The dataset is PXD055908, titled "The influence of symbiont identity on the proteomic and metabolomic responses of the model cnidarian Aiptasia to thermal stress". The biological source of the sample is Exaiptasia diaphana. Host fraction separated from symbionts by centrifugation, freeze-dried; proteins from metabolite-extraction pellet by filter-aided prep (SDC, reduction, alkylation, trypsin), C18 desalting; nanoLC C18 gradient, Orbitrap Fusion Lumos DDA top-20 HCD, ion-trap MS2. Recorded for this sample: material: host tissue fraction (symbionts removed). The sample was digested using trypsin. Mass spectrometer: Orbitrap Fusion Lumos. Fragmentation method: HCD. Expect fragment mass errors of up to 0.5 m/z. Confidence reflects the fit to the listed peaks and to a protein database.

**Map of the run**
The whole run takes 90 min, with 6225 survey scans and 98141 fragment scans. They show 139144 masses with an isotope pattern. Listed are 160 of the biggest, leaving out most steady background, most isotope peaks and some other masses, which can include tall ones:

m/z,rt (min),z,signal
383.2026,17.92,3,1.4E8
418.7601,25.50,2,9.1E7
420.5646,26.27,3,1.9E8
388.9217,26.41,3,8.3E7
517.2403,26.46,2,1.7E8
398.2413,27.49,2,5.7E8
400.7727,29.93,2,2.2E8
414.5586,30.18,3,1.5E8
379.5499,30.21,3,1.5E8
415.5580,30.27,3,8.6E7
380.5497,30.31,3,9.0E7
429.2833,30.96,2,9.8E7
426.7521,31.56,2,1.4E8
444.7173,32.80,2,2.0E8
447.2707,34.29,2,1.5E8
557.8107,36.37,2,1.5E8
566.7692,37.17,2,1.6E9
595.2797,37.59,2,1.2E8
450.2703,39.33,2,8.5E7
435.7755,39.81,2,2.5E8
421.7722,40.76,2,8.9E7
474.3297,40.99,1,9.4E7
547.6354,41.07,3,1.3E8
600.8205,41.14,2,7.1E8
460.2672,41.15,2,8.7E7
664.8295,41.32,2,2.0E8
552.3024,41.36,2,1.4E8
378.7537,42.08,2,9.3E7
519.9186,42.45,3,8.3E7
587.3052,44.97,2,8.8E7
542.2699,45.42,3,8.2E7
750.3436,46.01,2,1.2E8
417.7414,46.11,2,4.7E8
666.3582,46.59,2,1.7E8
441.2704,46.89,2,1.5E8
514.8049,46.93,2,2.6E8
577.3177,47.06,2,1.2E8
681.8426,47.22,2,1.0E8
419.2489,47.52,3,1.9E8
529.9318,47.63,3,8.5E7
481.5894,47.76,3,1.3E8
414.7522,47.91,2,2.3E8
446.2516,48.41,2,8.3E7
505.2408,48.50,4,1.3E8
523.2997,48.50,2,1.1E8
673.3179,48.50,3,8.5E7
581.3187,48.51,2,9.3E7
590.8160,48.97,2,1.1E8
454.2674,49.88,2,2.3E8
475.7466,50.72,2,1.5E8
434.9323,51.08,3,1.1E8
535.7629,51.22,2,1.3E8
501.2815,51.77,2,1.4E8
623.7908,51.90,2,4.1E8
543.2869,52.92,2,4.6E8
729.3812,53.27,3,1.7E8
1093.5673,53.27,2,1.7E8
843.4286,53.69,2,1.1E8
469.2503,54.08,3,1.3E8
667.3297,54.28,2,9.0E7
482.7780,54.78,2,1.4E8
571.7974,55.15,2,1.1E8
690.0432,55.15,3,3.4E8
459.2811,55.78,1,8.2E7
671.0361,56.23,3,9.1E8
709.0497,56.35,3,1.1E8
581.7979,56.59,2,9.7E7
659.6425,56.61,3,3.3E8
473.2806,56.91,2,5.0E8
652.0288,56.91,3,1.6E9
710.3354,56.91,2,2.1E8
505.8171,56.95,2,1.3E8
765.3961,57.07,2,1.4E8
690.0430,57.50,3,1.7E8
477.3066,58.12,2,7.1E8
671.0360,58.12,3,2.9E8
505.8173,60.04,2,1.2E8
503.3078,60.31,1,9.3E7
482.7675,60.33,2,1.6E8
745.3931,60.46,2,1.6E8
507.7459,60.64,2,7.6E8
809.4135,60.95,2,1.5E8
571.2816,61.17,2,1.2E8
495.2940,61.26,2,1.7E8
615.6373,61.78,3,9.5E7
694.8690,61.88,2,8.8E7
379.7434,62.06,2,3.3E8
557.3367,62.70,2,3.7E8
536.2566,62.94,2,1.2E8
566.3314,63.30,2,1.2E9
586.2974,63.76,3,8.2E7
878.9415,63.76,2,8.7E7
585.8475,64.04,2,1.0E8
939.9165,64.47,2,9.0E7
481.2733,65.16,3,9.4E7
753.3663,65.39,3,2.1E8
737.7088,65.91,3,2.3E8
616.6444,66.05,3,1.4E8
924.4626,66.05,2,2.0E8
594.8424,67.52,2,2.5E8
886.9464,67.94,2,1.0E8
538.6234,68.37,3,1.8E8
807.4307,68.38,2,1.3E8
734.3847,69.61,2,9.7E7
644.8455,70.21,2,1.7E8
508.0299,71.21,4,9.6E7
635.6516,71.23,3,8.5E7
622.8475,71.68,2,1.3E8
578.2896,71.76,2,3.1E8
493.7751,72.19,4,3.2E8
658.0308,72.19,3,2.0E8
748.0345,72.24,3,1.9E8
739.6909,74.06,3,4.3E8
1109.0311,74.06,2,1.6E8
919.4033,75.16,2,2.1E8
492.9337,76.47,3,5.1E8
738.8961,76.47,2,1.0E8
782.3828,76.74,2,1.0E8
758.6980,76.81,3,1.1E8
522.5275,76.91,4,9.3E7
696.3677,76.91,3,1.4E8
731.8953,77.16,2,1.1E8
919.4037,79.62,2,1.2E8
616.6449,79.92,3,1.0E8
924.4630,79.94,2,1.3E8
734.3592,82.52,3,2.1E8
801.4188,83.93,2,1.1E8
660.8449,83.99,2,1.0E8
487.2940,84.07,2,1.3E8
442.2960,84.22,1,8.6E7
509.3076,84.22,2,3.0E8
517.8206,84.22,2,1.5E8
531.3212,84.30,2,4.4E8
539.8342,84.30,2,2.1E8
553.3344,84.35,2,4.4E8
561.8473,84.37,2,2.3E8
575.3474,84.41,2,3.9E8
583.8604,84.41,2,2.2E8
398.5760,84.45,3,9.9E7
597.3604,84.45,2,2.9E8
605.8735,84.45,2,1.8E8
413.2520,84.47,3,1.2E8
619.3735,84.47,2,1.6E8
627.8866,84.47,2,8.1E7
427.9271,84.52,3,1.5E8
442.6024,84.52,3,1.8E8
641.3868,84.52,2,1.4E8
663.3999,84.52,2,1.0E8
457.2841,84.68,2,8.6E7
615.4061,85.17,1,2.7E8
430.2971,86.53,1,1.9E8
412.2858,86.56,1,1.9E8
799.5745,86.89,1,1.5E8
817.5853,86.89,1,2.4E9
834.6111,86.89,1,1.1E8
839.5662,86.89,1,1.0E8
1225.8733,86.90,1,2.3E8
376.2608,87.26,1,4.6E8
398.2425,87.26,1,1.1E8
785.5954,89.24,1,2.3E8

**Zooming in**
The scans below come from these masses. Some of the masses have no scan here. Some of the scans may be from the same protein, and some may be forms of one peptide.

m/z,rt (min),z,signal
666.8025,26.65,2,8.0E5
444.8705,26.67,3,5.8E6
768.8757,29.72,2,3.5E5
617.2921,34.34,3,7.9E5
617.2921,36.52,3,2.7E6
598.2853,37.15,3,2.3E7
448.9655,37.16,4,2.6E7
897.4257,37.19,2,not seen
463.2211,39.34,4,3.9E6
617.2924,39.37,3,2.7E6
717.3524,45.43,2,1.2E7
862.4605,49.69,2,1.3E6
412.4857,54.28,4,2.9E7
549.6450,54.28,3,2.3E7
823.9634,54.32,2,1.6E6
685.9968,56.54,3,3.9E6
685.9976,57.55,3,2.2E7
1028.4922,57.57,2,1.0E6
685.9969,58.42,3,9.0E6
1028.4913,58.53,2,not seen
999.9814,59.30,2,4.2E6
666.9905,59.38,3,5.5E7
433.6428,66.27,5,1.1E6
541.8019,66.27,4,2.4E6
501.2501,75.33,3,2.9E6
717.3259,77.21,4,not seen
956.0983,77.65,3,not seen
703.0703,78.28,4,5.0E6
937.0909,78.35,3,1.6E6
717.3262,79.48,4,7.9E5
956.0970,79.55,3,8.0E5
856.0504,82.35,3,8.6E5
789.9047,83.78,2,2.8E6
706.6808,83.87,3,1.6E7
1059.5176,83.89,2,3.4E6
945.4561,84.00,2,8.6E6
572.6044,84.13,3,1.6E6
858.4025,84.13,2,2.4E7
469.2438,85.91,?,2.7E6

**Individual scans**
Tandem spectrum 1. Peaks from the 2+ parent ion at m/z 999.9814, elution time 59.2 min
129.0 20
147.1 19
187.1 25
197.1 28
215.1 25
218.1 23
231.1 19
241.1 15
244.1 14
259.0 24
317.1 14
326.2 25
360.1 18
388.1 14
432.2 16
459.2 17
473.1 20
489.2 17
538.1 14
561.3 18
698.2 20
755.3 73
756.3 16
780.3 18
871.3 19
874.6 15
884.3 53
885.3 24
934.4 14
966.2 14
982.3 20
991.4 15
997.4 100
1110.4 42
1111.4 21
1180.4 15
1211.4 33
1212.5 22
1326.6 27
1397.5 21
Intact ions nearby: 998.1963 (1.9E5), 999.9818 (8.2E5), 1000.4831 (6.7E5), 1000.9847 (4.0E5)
Peak labels: 147.1 -> y1, 218.1 -> y2, 317.1 -> y3, 432.2 -> y4, 561.3 -> y5, 698.2 -> y6, 755.3 -> y7, 884.3 -> y8, 997.4 -> y9, 1110.4 -> y10, 1211.4 -> y11, 1326.6 -> y12, 1397.5 -> y13, 215.1 -> b2, 473.1 -> b4, 129.0 -> y1-H2O, 934.4 -> y17-H2O^2, 197.1 -> b2-H2O, 326.2 -> b3-H2O, 871.3 -> b8-H2O, 187.1 -> a2, 756.3 -> y7 isotope, 885.3 -> y8 isotope, 1111.4 -> y10 isotope, 1212.5 -> y11 isotope
ID: LTEEEADTILEGHEDVAK (0.99)
Source protein: EF-hand domain-containing protein (A0A913X7K1)

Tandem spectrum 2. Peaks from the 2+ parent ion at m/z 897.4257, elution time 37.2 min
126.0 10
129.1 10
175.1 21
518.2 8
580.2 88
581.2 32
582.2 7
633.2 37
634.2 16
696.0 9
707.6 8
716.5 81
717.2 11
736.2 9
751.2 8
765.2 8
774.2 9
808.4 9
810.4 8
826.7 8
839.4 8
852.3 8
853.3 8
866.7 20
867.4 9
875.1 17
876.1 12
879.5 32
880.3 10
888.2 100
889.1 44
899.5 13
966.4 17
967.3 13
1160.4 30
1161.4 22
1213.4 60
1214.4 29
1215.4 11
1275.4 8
Peak labels: 175.1 -> y1, 580.2 -> y5, 808.4 -> y7, 966.4 -> y9, 1160.4 -> y11, 1275.4 -> y12, 716.5 -> y13^2, 518.2 -> b4, 633.2 -> b5, 1213.4 -> b11, 736.2 -> b14^2, 810.4 -> b7-NH3, 888.2 -> parent-H2O^2, 581.2 -> y5 isotope, 634.2 -> b5 isotope, 967.3 -> y9 isotope, 1161.4 -> y11 isotope, 1214.4 -> b11 isotope
ID: VFDRDGHGTIDSGNFR via the M+1 peak (0.99)
Source protein: EF-hand domain-containing protein (A0A913X7K1)

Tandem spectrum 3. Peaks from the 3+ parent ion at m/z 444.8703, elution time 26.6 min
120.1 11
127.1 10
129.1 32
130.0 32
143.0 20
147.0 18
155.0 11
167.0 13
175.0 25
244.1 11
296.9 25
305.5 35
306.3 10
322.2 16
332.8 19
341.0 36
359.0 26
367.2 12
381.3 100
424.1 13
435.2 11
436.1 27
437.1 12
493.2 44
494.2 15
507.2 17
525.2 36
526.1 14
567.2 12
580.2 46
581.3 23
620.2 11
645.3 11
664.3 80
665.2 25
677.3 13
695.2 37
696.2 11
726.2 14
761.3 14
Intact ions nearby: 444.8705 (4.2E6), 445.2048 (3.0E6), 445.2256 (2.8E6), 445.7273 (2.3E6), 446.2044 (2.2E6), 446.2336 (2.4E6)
Peak labels: 175.0 -> y1, 322.2 -> y2, 436.1 -> y3, 493.2 -> y4, 580.2 -> y5, 695.2 -> y6, 367.2 -> b3, 424.1 -> b4, 525.2 -> b5, 677.3 -> y6-H2O, 155.0 -> b2-H2O, 507.2 -> b5-H2O, 620.2 -> b6-H2O, 120.1 -> imm. F, 494.2 -> y4 isotope, 526.1 -> b5 isotope, 581.3 -> y5 isotope, 696.2 -> y6 isotope
ID: DGH[+57.0215]GTIDSGNFR (0.35); alternatively [+57.0215]-DGHGTIDSGNFR (0.30); alternatively D[+57.0215]GHGTIDSGNFR (0.05); alternatively none of these (0.30)
Too few site-determining ions to place the modification firmly.
Source protein: EF-hand domain-containing protein (A0A913X7K1), if the peptide is right

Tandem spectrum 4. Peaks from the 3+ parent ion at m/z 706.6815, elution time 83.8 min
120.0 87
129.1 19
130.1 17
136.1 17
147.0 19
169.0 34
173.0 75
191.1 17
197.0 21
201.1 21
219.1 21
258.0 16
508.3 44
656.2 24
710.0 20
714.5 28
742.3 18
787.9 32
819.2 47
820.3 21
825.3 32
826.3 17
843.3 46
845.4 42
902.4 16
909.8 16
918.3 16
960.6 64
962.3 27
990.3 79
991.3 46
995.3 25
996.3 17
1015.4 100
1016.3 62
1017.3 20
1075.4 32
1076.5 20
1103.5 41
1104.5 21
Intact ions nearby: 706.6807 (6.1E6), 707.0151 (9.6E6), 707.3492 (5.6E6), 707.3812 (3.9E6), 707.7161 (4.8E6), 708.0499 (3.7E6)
Peak labels: 147.0 -> y1, 656.2 -> y5, 819.2 -> y6, 918.3 -> y7, 1015.4 -> y8, 508.3 -> y8^2, 995.3 -> y16^2, 742.3 -> b6, 843.3 -> b7, 990.3 -> b8, 1103.5 -> b9, 825.3 -> b7-H2O, 258.0 -> a2, 120.0 -> imm. F, 136.1 -> imm. Y, 820.3 -> y6 isotope, 991.3 -> b8 isotope, 1016.3 -> y8 isotope, 1104.5 -> b9 isotope
ID: ERIDVETFLPVYSDFC[+57.0215]K (0.99)
Source protein: EF-hand domain-containing protein (A0A913X7K1)

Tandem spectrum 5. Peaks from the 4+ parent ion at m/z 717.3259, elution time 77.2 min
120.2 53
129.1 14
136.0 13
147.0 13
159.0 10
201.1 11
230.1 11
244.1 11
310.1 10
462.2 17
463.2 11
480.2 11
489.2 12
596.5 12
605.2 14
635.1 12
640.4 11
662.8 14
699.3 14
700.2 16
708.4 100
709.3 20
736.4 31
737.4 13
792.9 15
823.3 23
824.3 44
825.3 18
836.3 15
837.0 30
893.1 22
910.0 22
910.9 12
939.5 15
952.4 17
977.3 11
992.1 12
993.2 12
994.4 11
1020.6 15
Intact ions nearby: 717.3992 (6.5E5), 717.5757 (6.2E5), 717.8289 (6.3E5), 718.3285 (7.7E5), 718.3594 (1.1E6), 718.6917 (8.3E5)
Peak labels: 147.0 -> y1, 310.1 -> y2, 952.4 -> y8, 662.8 -> y11^2, 736.4 -> y12^2, 792.9 -> y13^2, 836.3 -> y14^2, 910.0 -> y15^2, 244.1 -> b2, 635.1 -> b5, 977.3 -> b8, 129.1 -> y1-H2O, 489.2 -> b8^2 or b4-NH3, 120.2 -> imm. F, 136.0 -> imm. Y
ID: DKM[+15.9949]DEINDAFSLFDQEGDGKLD[+57.0215]YK (0.30); alternatively DKM[+15.9949]DEINDAFSLFDQEGD[+57.0215]GKLDYK (0.30); alternatively DKM[+15.9949]DEINDAFSLFDQE[+57.0215]GDGKLDYK (0.05); alternatively DKM[+15.9949]DEINDAFSLFDQEGDGK[+57.0215]LDYK (0.05); alternatively none of these (0.30)
Too few site-determining ions to place the modification firmly.
Source protein: EF-hand domain-containing protein (A0A913X7K1), if the peptide is right

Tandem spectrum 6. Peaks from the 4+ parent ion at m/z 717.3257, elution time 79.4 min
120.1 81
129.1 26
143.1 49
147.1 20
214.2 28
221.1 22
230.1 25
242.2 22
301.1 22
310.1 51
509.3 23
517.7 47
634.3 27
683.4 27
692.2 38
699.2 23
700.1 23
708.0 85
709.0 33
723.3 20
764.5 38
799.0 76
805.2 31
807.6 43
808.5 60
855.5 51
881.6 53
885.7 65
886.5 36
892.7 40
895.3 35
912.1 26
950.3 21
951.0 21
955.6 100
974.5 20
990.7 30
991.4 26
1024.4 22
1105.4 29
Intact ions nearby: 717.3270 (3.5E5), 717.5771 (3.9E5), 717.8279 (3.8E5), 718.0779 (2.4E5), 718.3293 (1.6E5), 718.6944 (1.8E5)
Peak labels: 147.1 -> y1, 310.1 -> y2, 723.3 -> y6, 895.3 -> y8, 1024.4 -> y9, 634.3 -> y11^2, 708.0 -> y12^2, 764.5 -> y13^2, 881.6 -> y15^2, 974.5 -> y17^2, 301.1 -> b2, 692.2 -> b5, 805.2 -> b6, 517.7 -> b8^2, 1105.4 -> b9, 129.1 -> y1-H2O, 699.2 -> y12-NH3^2 or y12-H2O^2, 120.1 -> imm. F
ID: D[+57.0215]KM[+15.9949]DEINDAFSLFDQEGDGKLDYK (0.45); alternatively [+57.0215]-DKM[+15.9949]DEINDAFSLFDQEGDGKLDYK (0.10); alternatively DK[+57.0215]M[+15.9949]DEINDAFSLFDQEGDGKLDYK (0.05); alternatively DKM[+15.9949]DE[+57.0215]INDAFSLFDQEGDGKLDYK (0.05); alternatively none of these (0.35)
Too few site-determining ions to place the modification firmly.
Source protein: EF-hand domain-containing protein (A0A913X7K1), if the peptide is right

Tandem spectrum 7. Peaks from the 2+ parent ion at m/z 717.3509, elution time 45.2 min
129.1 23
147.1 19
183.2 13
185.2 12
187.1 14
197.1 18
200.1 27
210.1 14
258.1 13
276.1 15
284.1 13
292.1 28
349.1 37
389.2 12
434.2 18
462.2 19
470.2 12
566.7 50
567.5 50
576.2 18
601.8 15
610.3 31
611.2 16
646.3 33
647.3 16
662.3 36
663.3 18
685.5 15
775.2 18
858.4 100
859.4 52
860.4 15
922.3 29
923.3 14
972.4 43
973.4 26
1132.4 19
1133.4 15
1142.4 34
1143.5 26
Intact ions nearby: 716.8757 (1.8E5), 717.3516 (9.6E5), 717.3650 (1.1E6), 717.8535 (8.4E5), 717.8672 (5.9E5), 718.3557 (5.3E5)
Peak labels: 147.1 -> y1, 276.1 -> y2, 389.2 -> y3, 662.3 -> y6, 858.4 -> y8, 972.4 -> y9, 1142.4 -> y11, 292.1 -> b2, 349.1 -> b3, 462.2 -> b4, 576.2 -> b5, 129.1 -> y1-H2O, 258.1 -> y2-H2O, 434.2 -> a4, 663.3 -> y6 isotope, 859.4 -> y8 isotope, 973.4 -> y9 isotope, 1143.5 -> y11 isotope
ID: [+57.0215]-SM[+15.9949]GLNPVGTDIEK (0.90)
Source protein: EF-hand domain-containing protein (A0A913X7K1)

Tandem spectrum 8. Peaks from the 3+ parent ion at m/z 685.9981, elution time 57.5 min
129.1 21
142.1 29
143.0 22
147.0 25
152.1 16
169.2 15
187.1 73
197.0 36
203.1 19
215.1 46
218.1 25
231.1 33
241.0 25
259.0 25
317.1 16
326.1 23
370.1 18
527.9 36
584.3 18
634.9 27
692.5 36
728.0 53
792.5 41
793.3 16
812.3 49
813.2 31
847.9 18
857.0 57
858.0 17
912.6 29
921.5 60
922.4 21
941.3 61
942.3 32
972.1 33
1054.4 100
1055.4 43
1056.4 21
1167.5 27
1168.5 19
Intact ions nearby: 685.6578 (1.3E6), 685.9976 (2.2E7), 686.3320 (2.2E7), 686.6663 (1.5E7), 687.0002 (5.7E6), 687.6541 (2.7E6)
Peak labels: 147.0 -> y1, 218.1 -> y2, 317.1 -> y3, 812.3 -> y7, 941.3 -> y8, 1054.4 -> y9, 527.9 -> y9^2, 1167.5 -> y10, 584.3 -> y10^2, 634.9 -> y11^2, 692.5 -> y12^2, 728.0 -> y13^2, 792.5 -> y14^2, 857.0 -> y15^2, 921.5 -> y16^2, 972.1 -> y17^2, 215.1 -> b2, 129.1 -> y1-H2O, 847.9 -> y15-H2O^2, 197.0 -> b2-H2O, 326.1 -> b3-H2O, 187.1 -> a2, 813.2 -> y7 isotope, 942.3 -> y8 isotope, 1055.4 -> y9 isotope, 1168.5 -> y10 isotope
ID: LTEEEADTILEGH[+57.0215]EDVAK (0.40); alternatively LTEEEADTILEGHE[+57.0215]DVAK (0.15); alternatively LTEEEADTILEGHED[+57.0215]VAK (0.15); alternatively none of these (0.30)
Too few site-determining ions to place the modification firmly.
Source protein: EF-hand domain-containing protein (A0A913X7K1), if the peptide is right

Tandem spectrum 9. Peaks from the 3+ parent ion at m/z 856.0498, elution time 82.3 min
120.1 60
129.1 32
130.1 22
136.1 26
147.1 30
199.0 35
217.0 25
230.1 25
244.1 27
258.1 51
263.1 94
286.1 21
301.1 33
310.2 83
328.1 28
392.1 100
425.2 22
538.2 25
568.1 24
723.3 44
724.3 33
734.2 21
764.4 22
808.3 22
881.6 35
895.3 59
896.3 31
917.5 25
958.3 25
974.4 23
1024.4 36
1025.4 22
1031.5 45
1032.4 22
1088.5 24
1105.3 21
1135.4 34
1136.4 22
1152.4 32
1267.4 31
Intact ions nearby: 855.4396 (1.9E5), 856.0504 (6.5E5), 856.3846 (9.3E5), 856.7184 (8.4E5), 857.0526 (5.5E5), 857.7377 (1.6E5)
Peak labels: 147.1 -> y1, 310.2 -> y2, 425.2 -> y3, 538.2 -> y4, 723.3 -> y6, 895.3 -> y8, 1024.4 -> y9, 1267.4 -> y11, 764.4 -> y13^2, 808.3 -> y14^2, 881.6 -> y15^2, 974.4 -> y17^2, 1031.5 -> y18^2, 1088.5 -> y19^2, 263.1 -> b2, 392.1 -> b3, 734.2 -> b6, 129.1 -> y1-H2O, 1135.4 -> b10-NH3 or y10-NH3, 120.1 -> imm. F, 136.1 -> imm. Y, 896.3 -> y8 isotope, 1025.4 -> y9 isotope
ID: M[+15.9949]DEINDAFSLFDQEGDGKLDYK (0.99)
Source protein: EF-hand domain-containing protein (A0A913X7K1)

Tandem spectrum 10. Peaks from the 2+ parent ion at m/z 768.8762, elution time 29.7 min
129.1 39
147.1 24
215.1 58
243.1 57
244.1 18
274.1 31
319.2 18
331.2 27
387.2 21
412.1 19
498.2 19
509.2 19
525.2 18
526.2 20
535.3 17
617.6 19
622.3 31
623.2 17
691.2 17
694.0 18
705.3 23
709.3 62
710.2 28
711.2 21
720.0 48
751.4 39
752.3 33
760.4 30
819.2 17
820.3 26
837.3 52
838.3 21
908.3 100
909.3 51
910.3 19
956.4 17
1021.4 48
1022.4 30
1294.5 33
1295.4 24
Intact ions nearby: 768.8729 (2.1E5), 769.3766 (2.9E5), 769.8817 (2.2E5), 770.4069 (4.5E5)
Peak labels: 147.1 -> y1, 319.2 -> y3, 535.3 -> y5, 622.3 -> y6, 709.3 -> y7, 837.3 -> y8, 908.3 -> y9, 1021.4 -> y10, 1294.5 -> y13, 243.1 -> b2, 387.2 -> b4, 129.1 -> y1-H2O, 691.2 -> y7-H2O, 819.2 -> y8-H2O, 820.3 -> y8-NH3, 498.2 -> b5-H2O, 215.1 -> a2, 710.2 -> y7 isotope, 838.3 -> y8 isotope, 909.3 -> y9 isotope, 1022.4 -> y10 isotope, 1295.4 -> y13 isotope
ID: LESGELAQSSSETAK (0.99)
Source protein: Uncharacterized protein (A0A913Y2M7)

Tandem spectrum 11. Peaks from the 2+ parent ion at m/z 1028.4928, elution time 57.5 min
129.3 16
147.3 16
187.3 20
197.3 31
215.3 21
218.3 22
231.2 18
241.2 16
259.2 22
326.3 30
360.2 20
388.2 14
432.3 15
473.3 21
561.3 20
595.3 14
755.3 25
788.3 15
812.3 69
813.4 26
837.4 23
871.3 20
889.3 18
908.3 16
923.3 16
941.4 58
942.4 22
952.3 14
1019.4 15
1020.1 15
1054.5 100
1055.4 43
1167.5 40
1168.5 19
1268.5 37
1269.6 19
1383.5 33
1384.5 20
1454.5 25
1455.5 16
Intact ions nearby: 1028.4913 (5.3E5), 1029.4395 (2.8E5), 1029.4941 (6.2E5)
Compared with scan 1, this peptide measures about 57.02 Da heavier. Shared peaks include scan 1's b2, b4, y1, y2, y4 and y5. Moved by the same mass: that scan's y6 to 755.3, y7 to 812.3, y8 to 941.4, y9 to 1054.5, y10 to 1167.5.
Peak labels: 147.3 -> y1, 218.3 -> y2, 432.3 -> y4, 561.3 -> y5, 755.3 -> y6, 812.3 -> y7, 941.4 -> y8, 1054.5 -> y9, 1167.5 -> y10, 1268.5 -> y11, 1383.5 -> y12, 1454.5 -> y13, 215.3 -> b2, 473.3 -> b4, 788.3 -> b7, 889.3 -> b8, 923.3 -> y8-H2O, 326.3 -> b3-H2O, 871.3 -> b8-H2O, 187.3 -> a2, 1019.4 -> parent-H2O^2, 813.4 -> y7 isotope, 942.4 -> y8 isotope, 1055.4 -> y9 isotope, 1168.5 -> y10 isotope, 1269.6 -> y11 isotope, 1384.5 -> y12 isotope, 1455.5 -> y13 isotope
ID: LTEEEADTILEGH[+57.0215]EDVAK (0.80); alternatively LTEEEADTILEGHE[+57.0215]DVAK (0.05); alternatively none of these (0.15)
Too few site-determining ions to place the modification firmly.
Source protein: EF-hand domain-containing protein (A0A913X7K1)

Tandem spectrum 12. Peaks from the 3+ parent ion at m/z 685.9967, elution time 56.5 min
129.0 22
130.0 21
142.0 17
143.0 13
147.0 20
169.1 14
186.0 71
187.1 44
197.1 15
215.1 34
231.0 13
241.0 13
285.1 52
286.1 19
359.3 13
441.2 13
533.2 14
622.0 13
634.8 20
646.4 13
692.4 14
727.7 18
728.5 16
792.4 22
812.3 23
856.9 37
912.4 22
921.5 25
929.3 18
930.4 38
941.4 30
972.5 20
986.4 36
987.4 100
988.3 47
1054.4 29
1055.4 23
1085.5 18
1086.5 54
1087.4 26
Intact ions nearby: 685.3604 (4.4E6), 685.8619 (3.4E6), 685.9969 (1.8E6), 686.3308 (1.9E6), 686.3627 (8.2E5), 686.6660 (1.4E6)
Peak labels: 147.0 -> y1, 812.3 -> y7, 941.4 -> y8, 1054.4 -> y9, 634.8 -> y11^2, 692.4 -> y12^2, 727.7 -> y13^2, 792.4 -> y14^2, 856.9 -> y15^2, 921.5 -> y16^2, 215.1 -> b2, 129.0 -> y1-H2O, 912.4 -> y16-H2O^2, 197.1 -> b2-H2O, 1055.4 -> y9 isotope
ID: LTEEEADTILEGH[+57.0215]EDVAK (0.40); alternatively LTEEEADTILEGHE[+57.0215]DVAK (0.15); alternatively LTEEEADTILEGHED[+57.0215]VAK (0.15); alternatively none of these (0.30)
Too few site-determining ions to place the modification firmly.
Source protein: EF-hand domain-containing protein (A0A913X7K1), if the peptide is right

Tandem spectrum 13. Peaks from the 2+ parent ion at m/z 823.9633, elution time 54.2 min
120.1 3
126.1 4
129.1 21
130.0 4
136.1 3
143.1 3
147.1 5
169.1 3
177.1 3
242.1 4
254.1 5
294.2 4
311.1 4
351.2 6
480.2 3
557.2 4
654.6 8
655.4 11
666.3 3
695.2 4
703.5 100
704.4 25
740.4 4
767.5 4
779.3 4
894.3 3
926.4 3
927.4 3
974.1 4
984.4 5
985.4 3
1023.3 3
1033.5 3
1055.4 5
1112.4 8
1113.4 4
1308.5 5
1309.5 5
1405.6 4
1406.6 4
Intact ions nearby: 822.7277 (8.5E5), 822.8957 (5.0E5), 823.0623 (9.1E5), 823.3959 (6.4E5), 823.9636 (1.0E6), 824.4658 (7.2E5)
Peak labels: 147.1 -> y1, 294.2 -> y2, 351.2 -> y3, 480.2 -> y4, 740.4 -> y6, 984.4 -> y8, 1112.4 -> y9, 1308.5 -> y11, 1405.6 -> y12, 703.5 -> y12^2, 767.5 -> y13^2, 242.1 -> b2, 129.1 -> y1-H2O, 311.1 -> a3, 120.1 -> imm. F, 985.4 -> y8 isotope, 1113.4 -> y9 isotope, 1406.6 -> y12 isotope
ID: IKPPVKEDFIEGFK (0.99)
Source protein: EF-hand domain-containing protein (A0A913X7K1)

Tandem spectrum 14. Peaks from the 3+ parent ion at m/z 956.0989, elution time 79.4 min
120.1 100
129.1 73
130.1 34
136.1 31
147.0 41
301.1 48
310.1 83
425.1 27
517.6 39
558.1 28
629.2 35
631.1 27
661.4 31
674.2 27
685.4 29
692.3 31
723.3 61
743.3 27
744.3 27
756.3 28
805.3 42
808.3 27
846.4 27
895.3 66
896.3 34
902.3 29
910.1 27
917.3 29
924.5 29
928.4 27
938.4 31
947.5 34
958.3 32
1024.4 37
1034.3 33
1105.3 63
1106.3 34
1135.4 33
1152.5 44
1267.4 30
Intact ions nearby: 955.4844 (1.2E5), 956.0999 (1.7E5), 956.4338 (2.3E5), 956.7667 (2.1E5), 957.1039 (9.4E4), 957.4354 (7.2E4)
Peak labels: 147.0 -> y1, 310.1 -> y2, 425.1 -> y3, 723.3 -> y6, 895.3 -> y8, 1024.4 -> y9, 1152.5 -> y10, 1267.4 -> y11, 808.3 -> y14^2, 917.3 -> y16^2, 301.1 -> b2, 692.3 -> b5, 805.3 -> b6, 1034.3 -> b8, 517.6 -> b8^2, 1105.3 -> b9, 129.1 -> y1-H2O, 1135.4 -> y10-NH3, 674.2 -> b5-H2O, 902.3 -> b7-NH3, 120.1 -> imm. F, 136.1 -> imm. Y, 896.3 -> y8 isotope, 1106.3 -> b9 isotope
ID: [+57.0215]-DKM[+15.9949]DEINDAFSLFDQEGDGKLDYK (0.40); alternatively D[+57.0215]KM[+15.9949]DEINDAFSLFDQEGDGKLDYK (0.25); alternatively none of these (0.35)
Too few site-determining ions to place the modification firmly.
Source protein: EF-hand domain-containing protein (A0A913X7K1), if the peptide is right

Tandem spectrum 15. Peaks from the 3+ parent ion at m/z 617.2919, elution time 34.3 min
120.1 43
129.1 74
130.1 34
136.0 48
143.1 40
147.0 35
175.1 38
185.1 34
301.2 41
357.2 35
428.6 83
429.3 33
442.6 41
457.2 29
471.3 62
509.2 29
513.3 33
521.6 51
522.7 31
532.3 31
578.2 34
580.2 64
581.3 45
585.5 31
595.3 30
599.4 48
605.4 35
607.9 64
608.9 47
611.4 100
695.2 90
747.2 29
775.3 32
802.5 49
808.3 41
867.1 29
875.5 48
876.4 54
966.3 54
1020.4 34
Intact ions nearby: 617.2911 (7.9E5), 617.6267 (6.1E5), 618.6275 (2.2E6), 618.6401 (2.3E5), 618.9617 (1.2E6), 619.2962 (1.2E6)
Peak labels: 175.1 -> y1, 580.2 -> y5, 695.2 -> y6, 808.3 -> y7, 966.3 -> y9, 802.5 -> y14^2, 747.2 -> b6, 471.3 -> b8^2, 521.6 -> b9^2, 578.2 -> b10^2, 867.1 -> y15-H2O^2 or y15-NH3^2, 611.4 -> parent-H2O^3, 120.1 -> imm. F
ID: VFD[+57.0215]RDGHGTIDSGNFR (0.20); alternatively VFDRD[+57.0215]GHGTIDSGNFR (0.20); alternatively VFDRDGH[+57.0215]GTIDSGNFR (0.20); alternatively [+57.0215]-VFDRDGHGTIDSGNFR (0.05); alternatively none of these (0.35)
Too few site-determining ions to place the modification firmly.
Source protein: EF-hand domain-containing protein (A0A913X7K1), if the peptide is right

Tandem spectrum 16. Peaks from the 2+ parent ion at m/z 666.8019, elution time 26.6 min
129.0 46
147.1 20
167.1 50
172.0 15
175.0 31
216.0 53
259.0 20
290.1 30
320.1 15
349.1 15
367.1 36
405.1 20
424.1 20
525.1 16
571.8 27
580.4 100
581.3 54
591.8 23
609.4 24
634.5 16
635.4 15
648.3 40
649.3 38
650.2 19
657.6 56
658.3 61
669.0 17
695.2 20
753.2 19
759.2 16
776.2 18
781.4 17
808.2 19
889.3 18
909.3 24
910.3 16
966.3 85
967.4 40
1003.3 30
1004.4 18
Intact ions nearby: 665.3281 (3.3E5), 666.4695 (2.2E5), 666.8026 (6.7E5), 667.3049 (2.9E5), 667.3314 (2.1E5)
Peak labels: 175.0 -> y1, 580.4 -> y5, 695.2 -> y6, 808.2 -> y7, 909.3 -> y8, 966.3 -> y9, 609.4 -> y11^2, 367.1 -> b3, 424.1 -> b4, 525.1 -> b5, 753.2 -> b7, 349.1 -> b3-H2O, 657.6 -> parent-H2O^2, 910.3 -> y8 isotope, 967.4 -> y9 isotope
ID: DGH[+57.0215]GTIDSGNFR (0.65); alternatively D[+57.0215]GHGTIDSGNFR (0.05); alternatively none of these (0.30)
Too few site-determining ions to place the modification firmly.
Source protein: EF-hand domain-containing protein (A0A913X7K1), if the peptide is right

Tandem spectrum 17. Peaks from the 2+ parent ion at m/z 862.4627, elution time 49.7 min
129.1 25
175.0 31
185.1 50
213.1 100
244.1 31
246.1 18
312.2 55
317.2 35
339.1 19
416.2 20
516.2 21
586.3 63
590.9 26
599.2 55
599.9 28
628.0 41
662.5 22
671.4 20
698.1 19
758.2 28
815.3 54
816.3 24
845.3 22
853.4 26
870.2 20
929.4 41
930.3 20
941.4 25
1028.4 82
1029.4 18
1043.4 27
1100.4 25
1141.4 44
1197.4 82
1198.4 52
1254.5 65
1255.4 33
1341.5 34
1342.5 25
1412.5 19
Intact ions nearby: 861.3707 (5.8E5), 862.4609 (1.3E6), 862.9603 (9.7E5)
Peak labels: 175.0 -> y1, 246.1 -> y2, 317.2 -> y3, 416.2 -> y4, 586.3 -> y6, 758.2 -> y8, 815.3 -> y9, 929.4 -> y10, 1043.4 -> y11, 1100.4 -> y12, 1197.4 -> y13, 599.2 -> y13^2, 1254.5 -> y14, 628.0 -> y14^2, 1341.5 -> y15, 671.4 -> y15^2, 1412.5 -> y16, 213.1 -> b2, 312.2 -> b3, 185.1 -> a2, 853.4 -> parent-H2O^2, 816.3 -> y9 isotope, 930.3 -> y10 isotope, 1198.4 -> y13 isotope, 1255.4 -> y14 isotope, 1342.5 -> y15 isotope
ID: VLVASGPGNNGGDGLVAAR (0.99)
Source protein: NAD(P)H-hydrate epimerase (A0A913XAS8)

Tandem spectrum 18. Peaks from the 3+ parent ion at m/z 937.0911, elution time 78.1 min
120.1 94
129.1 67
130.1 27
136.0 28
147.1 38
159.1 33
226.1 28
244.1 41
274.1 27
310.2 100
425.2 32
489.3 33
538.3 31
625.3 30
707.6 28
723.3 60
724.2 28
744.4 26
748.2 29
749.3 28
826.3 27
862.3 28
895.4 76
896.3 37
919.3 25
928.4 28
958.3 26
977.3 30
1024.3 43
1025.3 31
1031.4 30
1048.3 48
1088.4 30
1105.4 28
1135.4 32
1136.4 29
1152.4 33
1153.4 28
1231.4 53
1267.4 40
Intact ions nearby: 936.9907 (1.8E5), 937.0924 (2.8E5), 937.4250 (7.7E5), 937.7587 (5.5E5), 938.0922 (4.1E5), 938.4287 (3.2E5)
Relative to scan 9, this peptide measures about 243.12 Da heavier. Recurring here: that scan's y3, y4, y6, y8, y9, y11, y18^2 and y19^2. Shifted by that mass: scan 9's b6 to 977.3 (b8 here).
Peak labels: 147.1 -> y1, 310.2 -> y2, 425.2 -> y3, 538.3 -> y4, 723.3 -> y6, 895.4 -> y8, 1024.3 -> y9, 1152.4 -> y10, 1267.4 -> y11, 707.6 -> y12^2, 1031.4 -> y18^2, 1088.4 -> y19^2, 244.1 -> b2, 748.2 -> b6, 862.3 -> b7, 977.3 -> b8, 489.3 -> b8^2, 1048.3 -> b9, 958.3 -> b16^2, 129.1 -> y1-H2O, 226.1 -> b2-H2O, 120.1 -> imm. F, 136.0 -> imm. Y, 724.2 -> y6 isotope, 896.3 -> y8 isotope, 1025.3 -> y9 isotope, 1153.4 -> y10 isotope
ID: DKM[+15.9949]DEINDAFSLFDQEGDGKLDYK (0.99)
Source protein: EF-hand domain-containing protein (A0A913X7K1)

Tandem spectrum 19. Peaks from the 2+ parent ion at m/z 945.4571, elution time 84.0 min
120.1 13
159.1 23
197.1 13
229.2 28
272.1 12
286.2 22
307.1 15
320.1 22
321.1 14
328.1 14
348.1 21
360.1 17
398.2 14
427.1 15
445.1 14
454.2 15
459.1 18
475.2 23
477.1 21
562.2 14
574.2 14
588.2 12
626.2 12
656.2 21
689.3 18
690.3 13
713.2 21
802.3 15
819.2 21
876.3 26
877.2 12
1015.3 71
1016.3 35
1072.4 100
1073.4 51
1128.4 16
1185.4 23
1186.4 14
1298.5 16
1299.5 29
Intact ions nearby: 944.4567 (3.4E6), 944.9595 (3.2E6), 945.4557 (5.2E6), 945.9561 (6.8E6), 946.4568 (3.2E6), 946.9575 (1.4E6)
Peak labels: 307.1 -> y2, 454.2 -> y3, 626.2 -> y4, 713.2 -> y5, 876.3 -> y6, 1072.4 -> y8, 1185.4 -> y9, 229.2 -> b2, 328.1 -> b3, 877.2 -> y6 isotope, 1073.4 -> y8 isotope, 1186.4 -> y9 isotope
ID: IDVETFLPVYSD[+57.0215]FC[+57.0215]K (0.50); alternatively IDVE[+57.0215]TFLPVYSDFC[+57.0215]K (0.20); alternatively none of these (0.30)
Too few site-determining ions to place the modification firmly.
Source protein: EF-hand domain-containing protein (A0A913X7K1), if the peptide is right

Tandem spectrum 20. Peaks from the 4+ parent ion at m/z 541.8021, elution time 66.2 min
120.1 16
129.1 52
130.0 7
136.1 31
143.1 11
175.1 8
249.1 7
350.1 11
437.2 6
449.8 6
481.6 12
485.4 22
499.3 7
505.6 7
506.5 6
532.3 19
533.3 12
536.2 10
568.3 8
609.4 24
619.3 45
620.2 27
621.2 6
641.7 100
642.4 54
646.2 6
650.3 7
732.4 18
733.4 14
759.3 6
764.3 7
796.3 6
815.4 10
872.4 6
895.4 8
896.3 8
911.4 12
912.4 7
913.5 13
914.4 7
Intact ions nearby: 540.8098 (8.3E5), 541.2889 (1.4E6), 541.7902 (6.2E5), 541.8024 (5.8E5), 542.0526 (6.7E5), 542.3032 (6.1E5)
Peak labels: 175.1 -> y1, 437.2 -> y3, 536.2 -> y4, 499.3 -> y8^2, 913.5 -> y15^2, 609.4 -> y15^3, 641.7 -> y16^3, 815.4 -> y13^2 or b14^2, 120.1 -> imm. F
ID: IKPPVKEDFIEGFKVFDR (0.90)
Source protein: EF-hand domain-containing protein (A0A913X7K1)

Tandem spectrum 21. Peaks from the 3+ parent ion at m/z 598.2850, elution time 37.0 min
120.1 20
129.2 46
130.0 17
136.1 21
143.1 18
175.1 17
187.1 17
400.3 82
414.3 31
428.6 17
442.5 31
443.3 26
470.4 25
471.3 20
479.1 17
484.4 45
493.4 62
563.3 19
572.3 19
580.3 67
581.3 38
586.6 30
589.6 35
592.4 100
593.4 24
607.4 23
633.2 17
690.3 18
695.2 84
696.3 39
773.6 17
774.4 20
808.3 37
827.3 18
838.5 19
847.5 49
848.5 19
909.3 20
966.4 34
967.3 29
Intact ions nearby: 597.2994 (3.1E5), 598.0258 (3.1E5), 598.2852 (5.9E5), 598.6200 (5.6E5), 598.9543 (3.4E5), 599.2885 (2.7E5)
Peak labels: 175.1 -> y1, 580.3 -> y5, 695.2 -> y6, 808.3 -> y7, 909.3 -> y8, 966.4 -> y9, 773.6 -> y14^2, 847.5 -> y15^2, 633.2 -> b5, 690.3 -> b6, 827.3 -> b7, 414.3 -> b7^2, 442.5 -> b8^2, 493.4 -> b9^2, 607.4 -> b11^2, 563.3 -> y5-NH3, 838.5 -> y15-H2O^2, 592.4 -> parent-H2O^3, 120.1 -> imm. F, 696.3 -> y6 isotope
ID: VFDRDGHGTIDSGNFR (0.99)
Source protein: EF-hand domain-containing protein (A0A913X7K1)

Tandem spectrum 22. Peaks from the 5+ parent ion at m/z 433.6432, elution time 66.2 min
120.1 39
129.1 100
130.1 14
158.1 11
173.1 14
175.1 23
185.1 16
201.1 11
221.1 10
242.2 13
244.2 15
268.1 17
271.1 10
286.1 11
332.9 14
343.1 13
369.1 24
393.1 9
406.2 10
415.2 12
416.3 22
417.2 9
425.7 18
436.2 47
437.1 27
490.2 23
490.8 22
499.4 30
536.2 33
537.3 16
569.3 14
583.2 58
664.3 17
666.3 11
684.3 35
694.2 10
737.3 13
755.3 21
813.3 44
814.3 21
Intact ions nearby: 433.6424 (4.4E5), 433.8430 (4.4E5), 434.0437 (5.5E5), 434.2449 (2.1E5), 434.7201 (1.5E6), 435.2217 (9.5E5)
The same neutral mass as scan 20, at another charge and at about the same time. Shared peaks include scan 20's y1, y3, y4 and y8^2.
Peak labels: 175.1 -> y1, 437.1 -> y3, 536.2 -> y4, 664.3 -> y5, 406.2 -> y6^2, 499.4 -> y8^2, 684.3 -> y17^3, 242.2 -> b2, 436.2 -> b4, 268.1 -> b5^2, 158.1 -> y1-NH3, 120.1 -> imm. F, 537.3 -> y4 isotope
ID: IKPPVKEDFIEGFKVFDR (0.99)
Source protein: EF-hand domain-containing protein (A0A913X7K1)

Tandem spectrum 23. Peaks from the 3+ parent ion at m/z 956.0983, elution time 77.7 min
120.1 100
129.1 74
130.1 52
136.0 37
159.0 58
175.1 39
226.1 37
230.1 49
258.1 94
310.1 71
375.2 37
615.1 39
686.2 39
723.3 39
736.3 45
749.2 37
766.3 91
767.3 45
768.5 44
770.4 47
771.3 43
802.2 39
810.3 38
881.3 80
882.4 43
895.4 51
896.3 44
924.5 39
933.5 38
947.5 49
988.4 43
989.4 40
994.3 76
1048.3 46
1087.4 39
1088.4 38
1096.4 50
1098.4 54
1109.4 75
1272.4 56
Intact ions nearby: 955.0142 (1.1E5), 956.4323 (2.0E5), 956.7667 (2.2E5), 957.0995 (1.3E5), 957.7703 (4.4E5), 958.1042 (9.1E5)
Peak labels: no ion series assigned
ID: unidentified

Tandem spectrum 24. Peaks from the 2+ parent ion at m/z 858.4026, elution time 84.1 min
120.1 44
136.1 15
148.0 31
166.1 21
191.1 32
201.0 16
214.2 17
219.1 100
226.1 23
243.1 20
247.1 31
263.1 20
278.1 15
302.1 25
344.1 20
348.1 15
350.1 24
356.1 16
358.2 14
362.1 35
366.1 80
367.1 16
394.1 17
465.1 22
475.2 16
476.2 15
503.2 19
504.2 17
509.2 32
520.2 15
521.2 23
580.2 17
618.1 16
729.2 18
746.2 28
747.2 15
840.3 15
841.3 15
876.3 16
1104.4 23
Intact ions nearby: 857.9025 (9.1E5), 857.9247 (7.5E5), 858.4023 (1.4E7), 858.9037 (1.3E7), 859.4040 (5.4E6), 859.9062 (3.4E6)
Peak labels: 148.0 -> y1, 219.1 -> y2, 366.1 -> y3, 465.1 -> y4, 840.3 -> y7, 358.2 -> b4, 521.2 -> b5, 876.3 -> b8, 1104.4 -> b10, 201.0 -> y2-H2O, 348.1 -> y3-H2O, 226.1 -> b3-H2O, 503.2 -> b5-H2O, 618.1 -> b6-NH3, 746.2 -> b7-NH3, 120.1 -> imm. F, 136.1 -> imm. Y, 367.1 -> y3 isotope, 747.2 -> b7-NH3 isotope
ID: GSVNYNQLIDFVM[+15.9949]AE (0.99)
Source protein: EF-hand domain-containing protein (A0A913X7K1)

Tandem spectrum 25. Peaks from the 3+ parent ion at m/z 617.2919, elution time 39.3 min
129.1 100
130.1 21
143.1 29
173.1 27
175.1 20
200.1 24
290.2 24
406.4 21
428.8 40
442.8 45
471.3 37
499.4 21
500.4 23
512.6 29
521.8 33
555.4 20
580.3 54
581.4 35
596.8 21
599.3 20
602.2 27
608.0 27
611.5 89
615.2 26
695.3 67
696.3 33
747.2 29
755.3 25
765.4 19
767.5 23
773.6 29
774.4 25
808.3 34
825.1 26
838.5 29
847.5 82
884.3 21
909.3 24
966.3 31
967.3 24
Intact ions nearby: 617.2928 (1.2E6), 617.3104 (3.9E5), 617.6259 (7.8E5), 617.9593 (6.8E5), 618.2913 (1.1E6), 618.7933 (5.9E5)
Compared with scan 21, the neutral mass is about 57.02 Da heavier. Shared peaks include scan 21's y1, y5, y6, y7, y8, y9, y14^2 and y15^2. Moved by the same mass, divided by the ion's charge: that scan's b6 to 747.2, b7 to 884.3, b7^2 to 442.8, b8^2 to 471.3, b9^2 to 521.8.
Peak labels: 175.1 -> y1, 580.3 -> y5, 695.3 -> y6, 808.3 -> y7, 909.3 -> y8, 966.3 -> y9, 773.6 -> y14^2, 847.5 -> y15^2, 747.2 -> b6, 884.3 -> b7, 442.8 -> b7^2, 471.3 -> b8^2, 521.8 -> b9^2, 512.6 -> b9-H2O^2, 129.1 -> a1, 838.5 -> b15^2 or y15-H2O^2, 611.5 -> parent-H2O^3, 696.3 -> y6 isotope, 967.3 -> y9 isotope
ID: [+57.0215]-VFDRDGHGTIDSGNFR (0.85); alternatively none of these (0.15)
Source protein: EF-hand domain-containing protein (A0A913X7K1)

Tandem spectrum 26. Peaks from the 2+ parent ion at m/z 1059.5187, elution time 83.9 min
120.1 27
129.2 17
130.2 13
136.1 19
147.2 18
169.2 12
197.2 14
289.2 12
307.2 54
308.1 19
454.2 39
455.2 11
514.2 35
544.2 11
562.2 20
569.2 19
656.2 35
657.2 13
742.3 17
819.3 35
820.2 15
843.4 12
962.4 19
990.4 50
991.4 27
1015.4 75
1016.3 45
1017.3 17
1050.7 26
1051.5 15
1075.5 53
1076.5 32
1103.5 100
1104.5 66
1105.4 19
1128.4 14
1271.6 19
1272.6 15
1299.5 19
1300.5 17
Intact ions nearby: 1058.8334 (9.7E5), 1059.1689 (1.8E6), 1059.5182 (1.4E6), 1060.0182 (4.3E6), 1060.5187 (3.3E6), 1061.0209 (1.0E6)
The same neutral mass as scan 4, at another charge and at about the same time. Recurring here: that scan's b6, b7, b8, b9, y1, y5, y6 and y8.
Peak labels: 147.2 -> y1, 307.2 -> y2, 454.2 -> y3, 569.2 -> y4, 656.2 -> y5, 819.3 -> y6, 1015.4 -> y8, 1128.4 -> y9, 514.2 -> b4, 742.3 -> b6, 843.4 -> b7, 990.4 -> b8, 1103.5 -> b9, 1299.5 -> b11, 289.2 -> y2-H2O, 1050.7 -> parent-H2O^2, 120.1 -> imm. F, 136.1 -> imm. Y, 455.2 -> y3 isotope, 657.2 -> y5 isotope, 820.2 -> y6 isotope, 991.4 -> b8 isotope, 1016.3 -> y8 isotope, 1104.5 -> b9 isotope, 1300.5 -> b11 isotope
ID: ERIDVETFLPVYSDFC[+57.0215]K (0.99)
Source protein: EF-hand domain-containing protein (A0A913X7K1)

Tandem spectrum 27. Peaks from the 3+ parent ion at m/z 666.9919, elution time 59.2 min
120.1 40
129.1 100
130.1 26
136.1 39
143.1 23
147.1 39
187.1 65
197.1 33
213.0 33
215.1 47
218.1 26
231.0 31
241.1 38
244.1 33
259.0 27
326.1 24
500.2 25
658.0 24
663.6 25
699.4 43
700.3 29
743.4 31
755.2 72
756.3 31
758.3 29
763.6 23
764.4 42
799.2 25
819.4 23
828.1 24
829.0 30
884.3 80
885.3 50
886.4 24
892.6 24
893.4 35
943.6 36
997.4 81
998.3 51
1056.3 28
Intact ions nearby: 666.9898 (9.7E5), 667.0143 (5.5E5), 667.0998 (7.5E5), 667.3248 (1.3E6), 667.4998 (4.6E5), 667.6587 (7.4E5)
Same neutral mass as scan 1, at another charge and at about the same time. The peaks in common include scan 1's b2, y1, y2, y7, y8 and y9.
Peak labels: 147.1 -> y1, 218.1 -> y2, 755.2 -> y7, 884.3 -> y8, 997.4 -> y9, 663.6 -> y12^2, 699.4 -> y13^2, 828.1 -> y15^2, 893.4 -> y16^2, 943.6 -> y17^2, 215.1 -> b2, 129.1 -> y1-H2O, 819.4 -> y15-H2O^2, 197.1 -> b2-H2O, 326.1 -> b3-H2O, 187.1 -> a2, 756.3 -> y7 isotope, 885.3 -> y8 isotope, 998.3 -> y9 isotope
ID: LTEEEADTILEGHEDVAK (0.99)
Source protein: EF-hand domain-containing protein (A0A913X7K1)

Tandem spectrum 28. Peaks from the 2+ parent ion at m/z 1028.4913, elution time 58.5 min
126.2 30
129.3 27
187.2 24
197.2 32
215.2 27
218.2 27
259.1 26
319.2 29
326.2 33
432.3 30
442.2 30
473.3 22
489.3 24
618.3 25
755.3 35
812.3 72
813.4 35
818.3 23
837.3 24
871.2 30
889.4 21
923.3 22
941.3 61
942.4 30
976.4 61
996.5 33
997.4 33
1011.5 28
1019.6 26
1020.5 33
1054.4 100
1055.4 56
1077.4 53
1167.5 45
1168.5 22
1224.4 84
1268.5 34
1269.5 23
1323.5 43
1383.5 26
Peak labels: 218.2 -> y2, 489.3 -> y4, 618.3 -> y5, 755.3 -> y6, 812.3 -> y7, 941.3 -> y8, 1054.4 -> y9, 1167.5 -> y10, 1268.5 -> y11, 1383.5 -> y12, 215.2 -> b2, 473.3 -> b4, 889.4 -> b8, 923.3 -> y8-H2O, 871.2 -> b8-H2O, 187.2 -> a2, 1019.6 -> parent-H2O^2, 1020.5 -> parent-NH3^2, 813.4 -> y7 isotope, 942.4 -> y8 isotope, 1055.4 -> y9 isotope, 1168.5 -> y10 isotope, 1269.5 -> y11 isotope
ID: LTEEEADTILEGHED[+57.0215]VAK (0.30); alternatively LTEEEADTILEGHE[+57.0215]DVAK (0.30); alternatively LTEEEADTILEGH[+57.0215]EDVAK (0.10); alternatively none of these (0.30)
Too few site-determining ions to place the modification firmly.
Source protein: EF-hand domain-containing protein (A0A913X7K1), if the peptide is right

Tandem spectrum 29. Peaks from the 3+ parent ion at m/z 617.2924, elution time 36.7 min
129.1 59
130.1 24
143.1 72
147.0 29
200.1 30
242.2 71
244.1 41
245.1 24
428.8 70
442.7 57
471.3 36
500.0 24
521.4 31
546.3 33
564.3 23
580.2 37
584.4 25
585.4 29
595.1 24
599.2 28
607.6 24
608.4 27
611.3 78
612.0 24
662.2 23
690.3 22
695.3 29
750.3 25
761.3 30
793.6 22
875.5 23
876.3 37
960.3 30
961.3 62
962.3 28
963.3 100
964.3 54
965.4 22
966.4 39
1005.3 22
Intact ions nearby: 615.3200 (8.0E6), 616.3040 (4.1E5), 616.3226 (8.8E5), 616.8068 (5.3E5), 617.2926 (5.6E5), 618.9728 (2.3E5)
Peak labels: 580.2 -> y5, 695.3 -> y6, 966.4 -> y9, 876.3 -> y15^2, 584.4 -> y15^3, 690.3 -> b6, 442.7 -> b7^2, 471.3 -> b8^2, 521.4 -> b9^2, 662.2 -> a6, 611.3 -> parent-H2O^3
ID: VFDRDGH[+57.0215]GTIDSGNFR (0.20); alternatively [+57.0215]-VFDRDGHGTIDSGNFR (0.10); alternatively none of these (0.70)
Too few site-determining ions to place the modification firmly.
Source protein: EF-hand domain-containing protein (A0A913X7K1), if the peptide is right

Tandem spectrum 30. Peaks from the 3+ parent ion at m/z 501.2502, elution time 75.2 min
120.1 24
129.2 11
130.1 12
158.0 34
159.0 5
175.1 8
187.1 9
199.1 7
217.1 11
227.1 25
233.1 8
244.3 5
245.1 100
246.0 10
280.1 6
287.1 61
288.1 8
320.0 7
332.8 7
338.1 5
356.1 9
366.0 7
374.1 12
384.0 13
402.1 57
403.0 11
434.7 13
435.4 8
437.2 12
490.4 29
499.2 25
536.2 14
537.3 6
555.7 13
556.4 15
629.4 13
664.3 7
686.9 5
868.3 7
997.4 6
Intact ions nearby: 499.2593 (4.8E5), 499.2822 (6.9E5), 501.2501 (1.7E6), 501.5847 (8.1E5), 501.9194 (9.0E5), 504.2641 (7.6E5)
Relative to scan 20, this peptide measures about 662.45 Da lighter. The peaks in common include scan 20's y1, y3, y4 and y8^2.
Peak labels: 175.1 -> y1, 437.2 -> y3, 536.2 -> y4, 332.8 -> y5^2, 868.3 -> y7, 434.7 -> y7^2, 997.4 -> y8, 499.2 -> y8^2, 555.7 -> y9^2, 629.4 -> y10^2, 686.9 -> y11^2, 245.1 -> b2, 158.0 -> y1-NH3, 490.4 -> y8-H2O^2, 227.1 -> b2-H2O, 374.1 -> b3-H2O, 217.1 -> a2, 120.1 -> imm. F, 537.3 -> y4 isotope
ID: EDFIEGFKVFDR (0.99)
Source protein: EF-hand domain-containing protein (A0A913X7K1)

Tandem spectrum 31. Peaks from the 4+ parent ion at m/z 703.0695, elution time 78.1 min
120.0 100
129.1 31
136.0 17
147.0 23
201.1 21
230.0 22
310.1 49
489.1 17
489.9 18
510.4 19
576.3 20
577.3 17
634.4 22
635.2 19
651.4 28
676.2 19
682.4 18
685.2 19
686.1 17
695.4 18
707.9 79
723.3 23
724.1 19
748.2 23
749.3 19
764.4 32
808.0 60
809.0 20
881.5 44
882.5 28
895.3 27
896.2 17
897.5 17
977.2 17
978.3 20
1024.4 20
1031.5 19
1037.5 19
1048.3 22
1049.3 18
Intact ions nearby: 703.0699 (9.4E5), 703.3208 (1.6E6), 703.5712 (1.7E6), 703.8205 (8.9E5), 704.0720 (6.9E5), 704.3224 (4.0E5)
Same neutral mass as scan 18, in a different charge state and at about the same time. Recurring here: scan 18's b9, y1, y2, y6, y8, y9, y12^2 and y18^2.
Peak labels: 147.0 -> y1, 310.1 -> y2, 723.3 -> y6, 895.3 -> y8, 1024.4 -> y9, 634.4 -> y11^2, 707.9 -> y12^2, 764.4 -> y13^2, 808.0 -> y14^2, 881.5 -> y15^2, 1031.5 -> y18^2, 748.2 -> b6, 977.2 -> b8, 1048.3 -> b9, 129.1 -> y1-H2O, 489.1 -> b4-NH3 or b8^2, 120.0 -> imm. F, 136.0 -> imm. Y, 896.2 -> y8 isotope, 1049.3 -> b9 isotope
ID: DKM[+15.9949]DEINDAFSLFDQEGDGKLDYK (0.99)
Source protein: EF-hand domain-containing protein (A0A913X7K1)

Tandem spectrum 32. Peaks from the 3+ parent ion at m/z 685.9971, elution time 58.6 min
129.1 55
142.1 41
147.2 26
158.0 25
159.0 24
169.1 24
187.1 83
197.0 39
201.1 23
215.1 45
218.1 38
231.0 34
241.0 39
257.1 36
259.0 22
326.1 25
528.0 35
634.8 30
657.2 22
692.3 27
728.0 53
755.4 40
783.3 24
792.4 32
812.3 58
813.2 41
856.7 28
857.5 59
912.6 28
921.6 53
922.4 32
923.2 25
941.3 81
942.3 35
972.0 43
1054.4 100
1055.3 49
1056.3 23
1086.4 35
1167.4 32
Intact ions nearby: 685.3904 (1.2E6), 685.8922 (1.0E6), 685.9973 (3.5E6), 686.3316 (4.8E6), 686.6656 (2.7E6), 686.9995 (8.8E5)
Peak labels: 147.2 -> y1, 218.1 -> y2, 755.4 -> y6, 812.3 -> y7, 941.3 -> y8, 1054.4 -> y9, 528.0 -> y9^2, 1167.4 -> y10, 634.8 -> y11^2, 692.3 -> y12^2, 728.0 -> y13^2, 792.4 -> y14^2, 856.7 -> y15^2, 921.6 -> y16^2, 972.0 -> y17^2, 215.1 -> b2, 129.1 -> y1-H2O, 201.1 -> y2-NH3, 783.3 -> y14-H2O^2, 912.6 -> y16-H2O^2, 197.0 -> b2-H2O, 326.1 -> b3-H2O, 187.1 -> a2, 942.3 -> y8 isotope, 1055.3 -> y9 isotope
ID: LTEEEADTILEGH[+57.0215]EDVAK (0.40); alternatively LTEEEADTILEGHE[+57.0215]DVAK (0.15); alternatively LTEEEADTILEGHED[+57.0215]VAK (0.15); alternatively none of these (0.30)
Too few site-determining ions to place the modification firmly.
Source protein: EF-hand domain-containing protein (A0A913X7K1), if the peptide is right

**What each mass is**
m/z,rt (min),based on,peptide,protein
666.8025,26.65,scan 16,DGH[+57.0215]GTIDSGNFR (uncertain),"EF-hand domain-containing protein (A0A913X7K1), if the peptide is right"
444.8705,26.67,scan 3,DGH[+57.0215]GTIDSGNFR (only a guess),"EF-hand domain-containing protein (A0A913X7K1), if the peptide is right"
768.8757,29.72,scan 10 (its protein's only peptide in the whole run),LESGELAQSSSETAK,Uncharacterized protein (A0A913Y2M7) (rests on one peptide)
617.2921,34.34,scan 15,VFD[+57.0215]RDGHGTIDSGNFR (only a guess),"EF-hand domain-containing protein (A0A913X7K1), if the peptide is right"
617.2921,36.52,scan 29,VFDRDGH[+57.0215]GTIDSGNFR (only a guess),"EF-hand domain-containing protein (A0A913X7K1), if the peptide is right"
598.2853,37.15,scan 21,VFDRDGHGTIDSGNFR,EF-hand domain-containing protein (A0A913X7K1)
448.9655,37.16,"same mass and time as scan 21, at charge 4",VFDRDGHGTIDSGNFR,EF-hand domain-containing protein (A0A913X7K1)
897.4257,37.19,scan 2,VFDRDGHGTIDSGNFR via the M+1 peak,EF-hand domain-containing protein (A0A913X7K1)
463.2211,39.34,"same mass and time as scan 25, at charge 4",[+57.0215]-VFDRDGHGTIDSGNFR,EF-hand domain-containing protein (A0A913X7K1)
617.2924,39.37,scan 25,[+57.0215]-VFDRDGHGTIDSGNFR,EF-hand domain-containing protein (A0A913X7K1)
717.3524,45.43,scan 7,[+57.0215]-SM[+15.9949]GLNPVGTDIEK,EF-hand domain-containing protein (A0A913X7K1)
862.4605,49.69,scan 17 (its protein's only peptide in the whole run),VLVASGPGNNGGDGLVAAR,NAD(P)H-hydrate epimerase (A0A913XAS8) (rests on one peptide)
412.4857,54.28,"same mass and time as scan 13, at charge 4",IKPPVKEDFIEGFK,EF-hand domain-containing protein (A0A913X7K1)
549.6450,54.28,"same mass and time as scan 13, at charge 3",IKPPVKEDFIEGFK,EF-hand domain-containing protein (A0A913X7K1)
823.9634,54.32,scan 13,IKPPVKEDFIEGFK,EF-hand domain-containing protein (A0A913X7K1)
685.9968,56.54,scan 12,LTEEEADTILEGH[+57.0215]EDVAK (only a guess),"EF-hand domain-containing protein (A0A913X7K1), if the peptide is right"
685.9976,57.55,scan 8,LTEEEADTILEGH[+57.0215]EDVAK (only a guess),"EF-hand domain-containing protein (A0A913X7K1), if the peptide is right"
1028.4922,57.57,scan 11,LTEEEADTILEGH[+57.0215]EDVAK (site uncertain),EF-hand domain-containing protein (A0A913X7K1)
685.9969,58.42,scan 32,LTEEEADTILEGH[+57.0215]EDVAK (only a guess),"EF-hand domain-containing protein (A0A913X7K1), if the peptide is right"
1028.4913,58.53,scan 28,LTEEEADTILEGHED[+57.0215]VAK (only a guess),"EF-hand domain-containing protein (A0A913X7K1), if the peptide is right"
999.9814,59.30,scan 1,LTEEEADTILEGHEDVAK,EF-hand domain-containing protein (A0A913X7K1)
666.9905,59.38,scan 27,LTEEEADTILEGHEDVAK,EF-hand domain-containing protein (A0A913X7K1)
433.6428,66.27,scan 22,IKPPVKEDFIEGFKVFDR,EF-hand domain-containing protein (A0A913X7K1)
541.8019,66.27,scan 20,IKPPVKEDFIEGFKVFDR,EF-hand domain-containing protein (A0A913X7K1)
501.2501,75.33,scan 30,EDFIEGFKVFDR,EF-hand domain-containing protein (A0A913X7K1)
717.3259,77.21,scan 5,DKM[+15.9949]DEINDAFSLFDQEGDGKLD[+57.0215]YK (only a guess),"EF-hand domain-containing protein (A0A913X7K1), if the peptide is right"
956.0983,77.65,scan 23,unassigned,-
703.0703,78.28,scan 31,DKM[+15.9949]DEINDAFSLFDQEGDGKLDYK,EF-hand domain-containing protein (A0A913X7K1)
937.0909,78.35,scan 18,DKM[+15.9949]DEINDAFSLFDQEGDGKLDYK,EF-hand domain-containing protein (A0A913X7K1)
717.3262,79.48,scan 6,D[+57.0215]KM[+15.9949]DEINDAFSLFDQEGDGKLDYK (only a guess),"EF-hand domain-containing protein (A0A913X7K1), if the peptide is right"
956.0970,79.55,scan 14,[+57.0215]-DKM[+15.9949]DEINDAFSLFDQEGDGKLDYK (only a guess),"EF-hand domain-containing protein (A0A913X7K1), if the peptide is right"
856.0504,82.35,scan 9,M[+15.9949]DEINDAFSLFDQEGDGKLDYK,EF-hand domain-containing protein (A0A913X7K1)
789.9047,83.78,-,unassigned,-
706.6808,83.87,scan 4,ERIDVETFLPVYSDFC[+57.0215]K,EF-hand domain-containing protein (A0A913X7K1)
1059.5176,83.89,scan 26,ERIDVETFLPVYSDFC[+57.0215]K,EF-hand domain-containing protein (A0A913X7K1)
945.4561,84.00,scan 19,IDVETFLPVYSD[+57.0215]FC[+57.0215]K (uncertain),"EF-hand domain-containing protein (A0A913X7K1), if the peptide is right"
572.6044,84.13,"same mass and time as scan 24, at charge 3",GSVNYNQLIDFVM[+15.9949]AE,EF-hand domain-containing protein (A0A913X7K1)
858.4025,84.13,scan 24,GSVNYNQLIDFVM[+15.9949]AE,EF-hand domain-containing protein (A0A913X7K1)
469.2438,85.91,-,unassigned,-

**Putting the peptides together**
- Scans 1, 2, 4, 7, 9, 11, 13, 18, 20, 21, 22, 24, 25, 26, 27, 30 and 31: 10 peptides of EF-hand domain-containing protein (A0A913X7K1). These scans cover residues 7-30, 38-50, 59-105 and 116-148 of its 148 residues. Scans 3, 5, 6, 8, 12, 14, 15, 16, 19, 28, 29 and 32 may belong here too.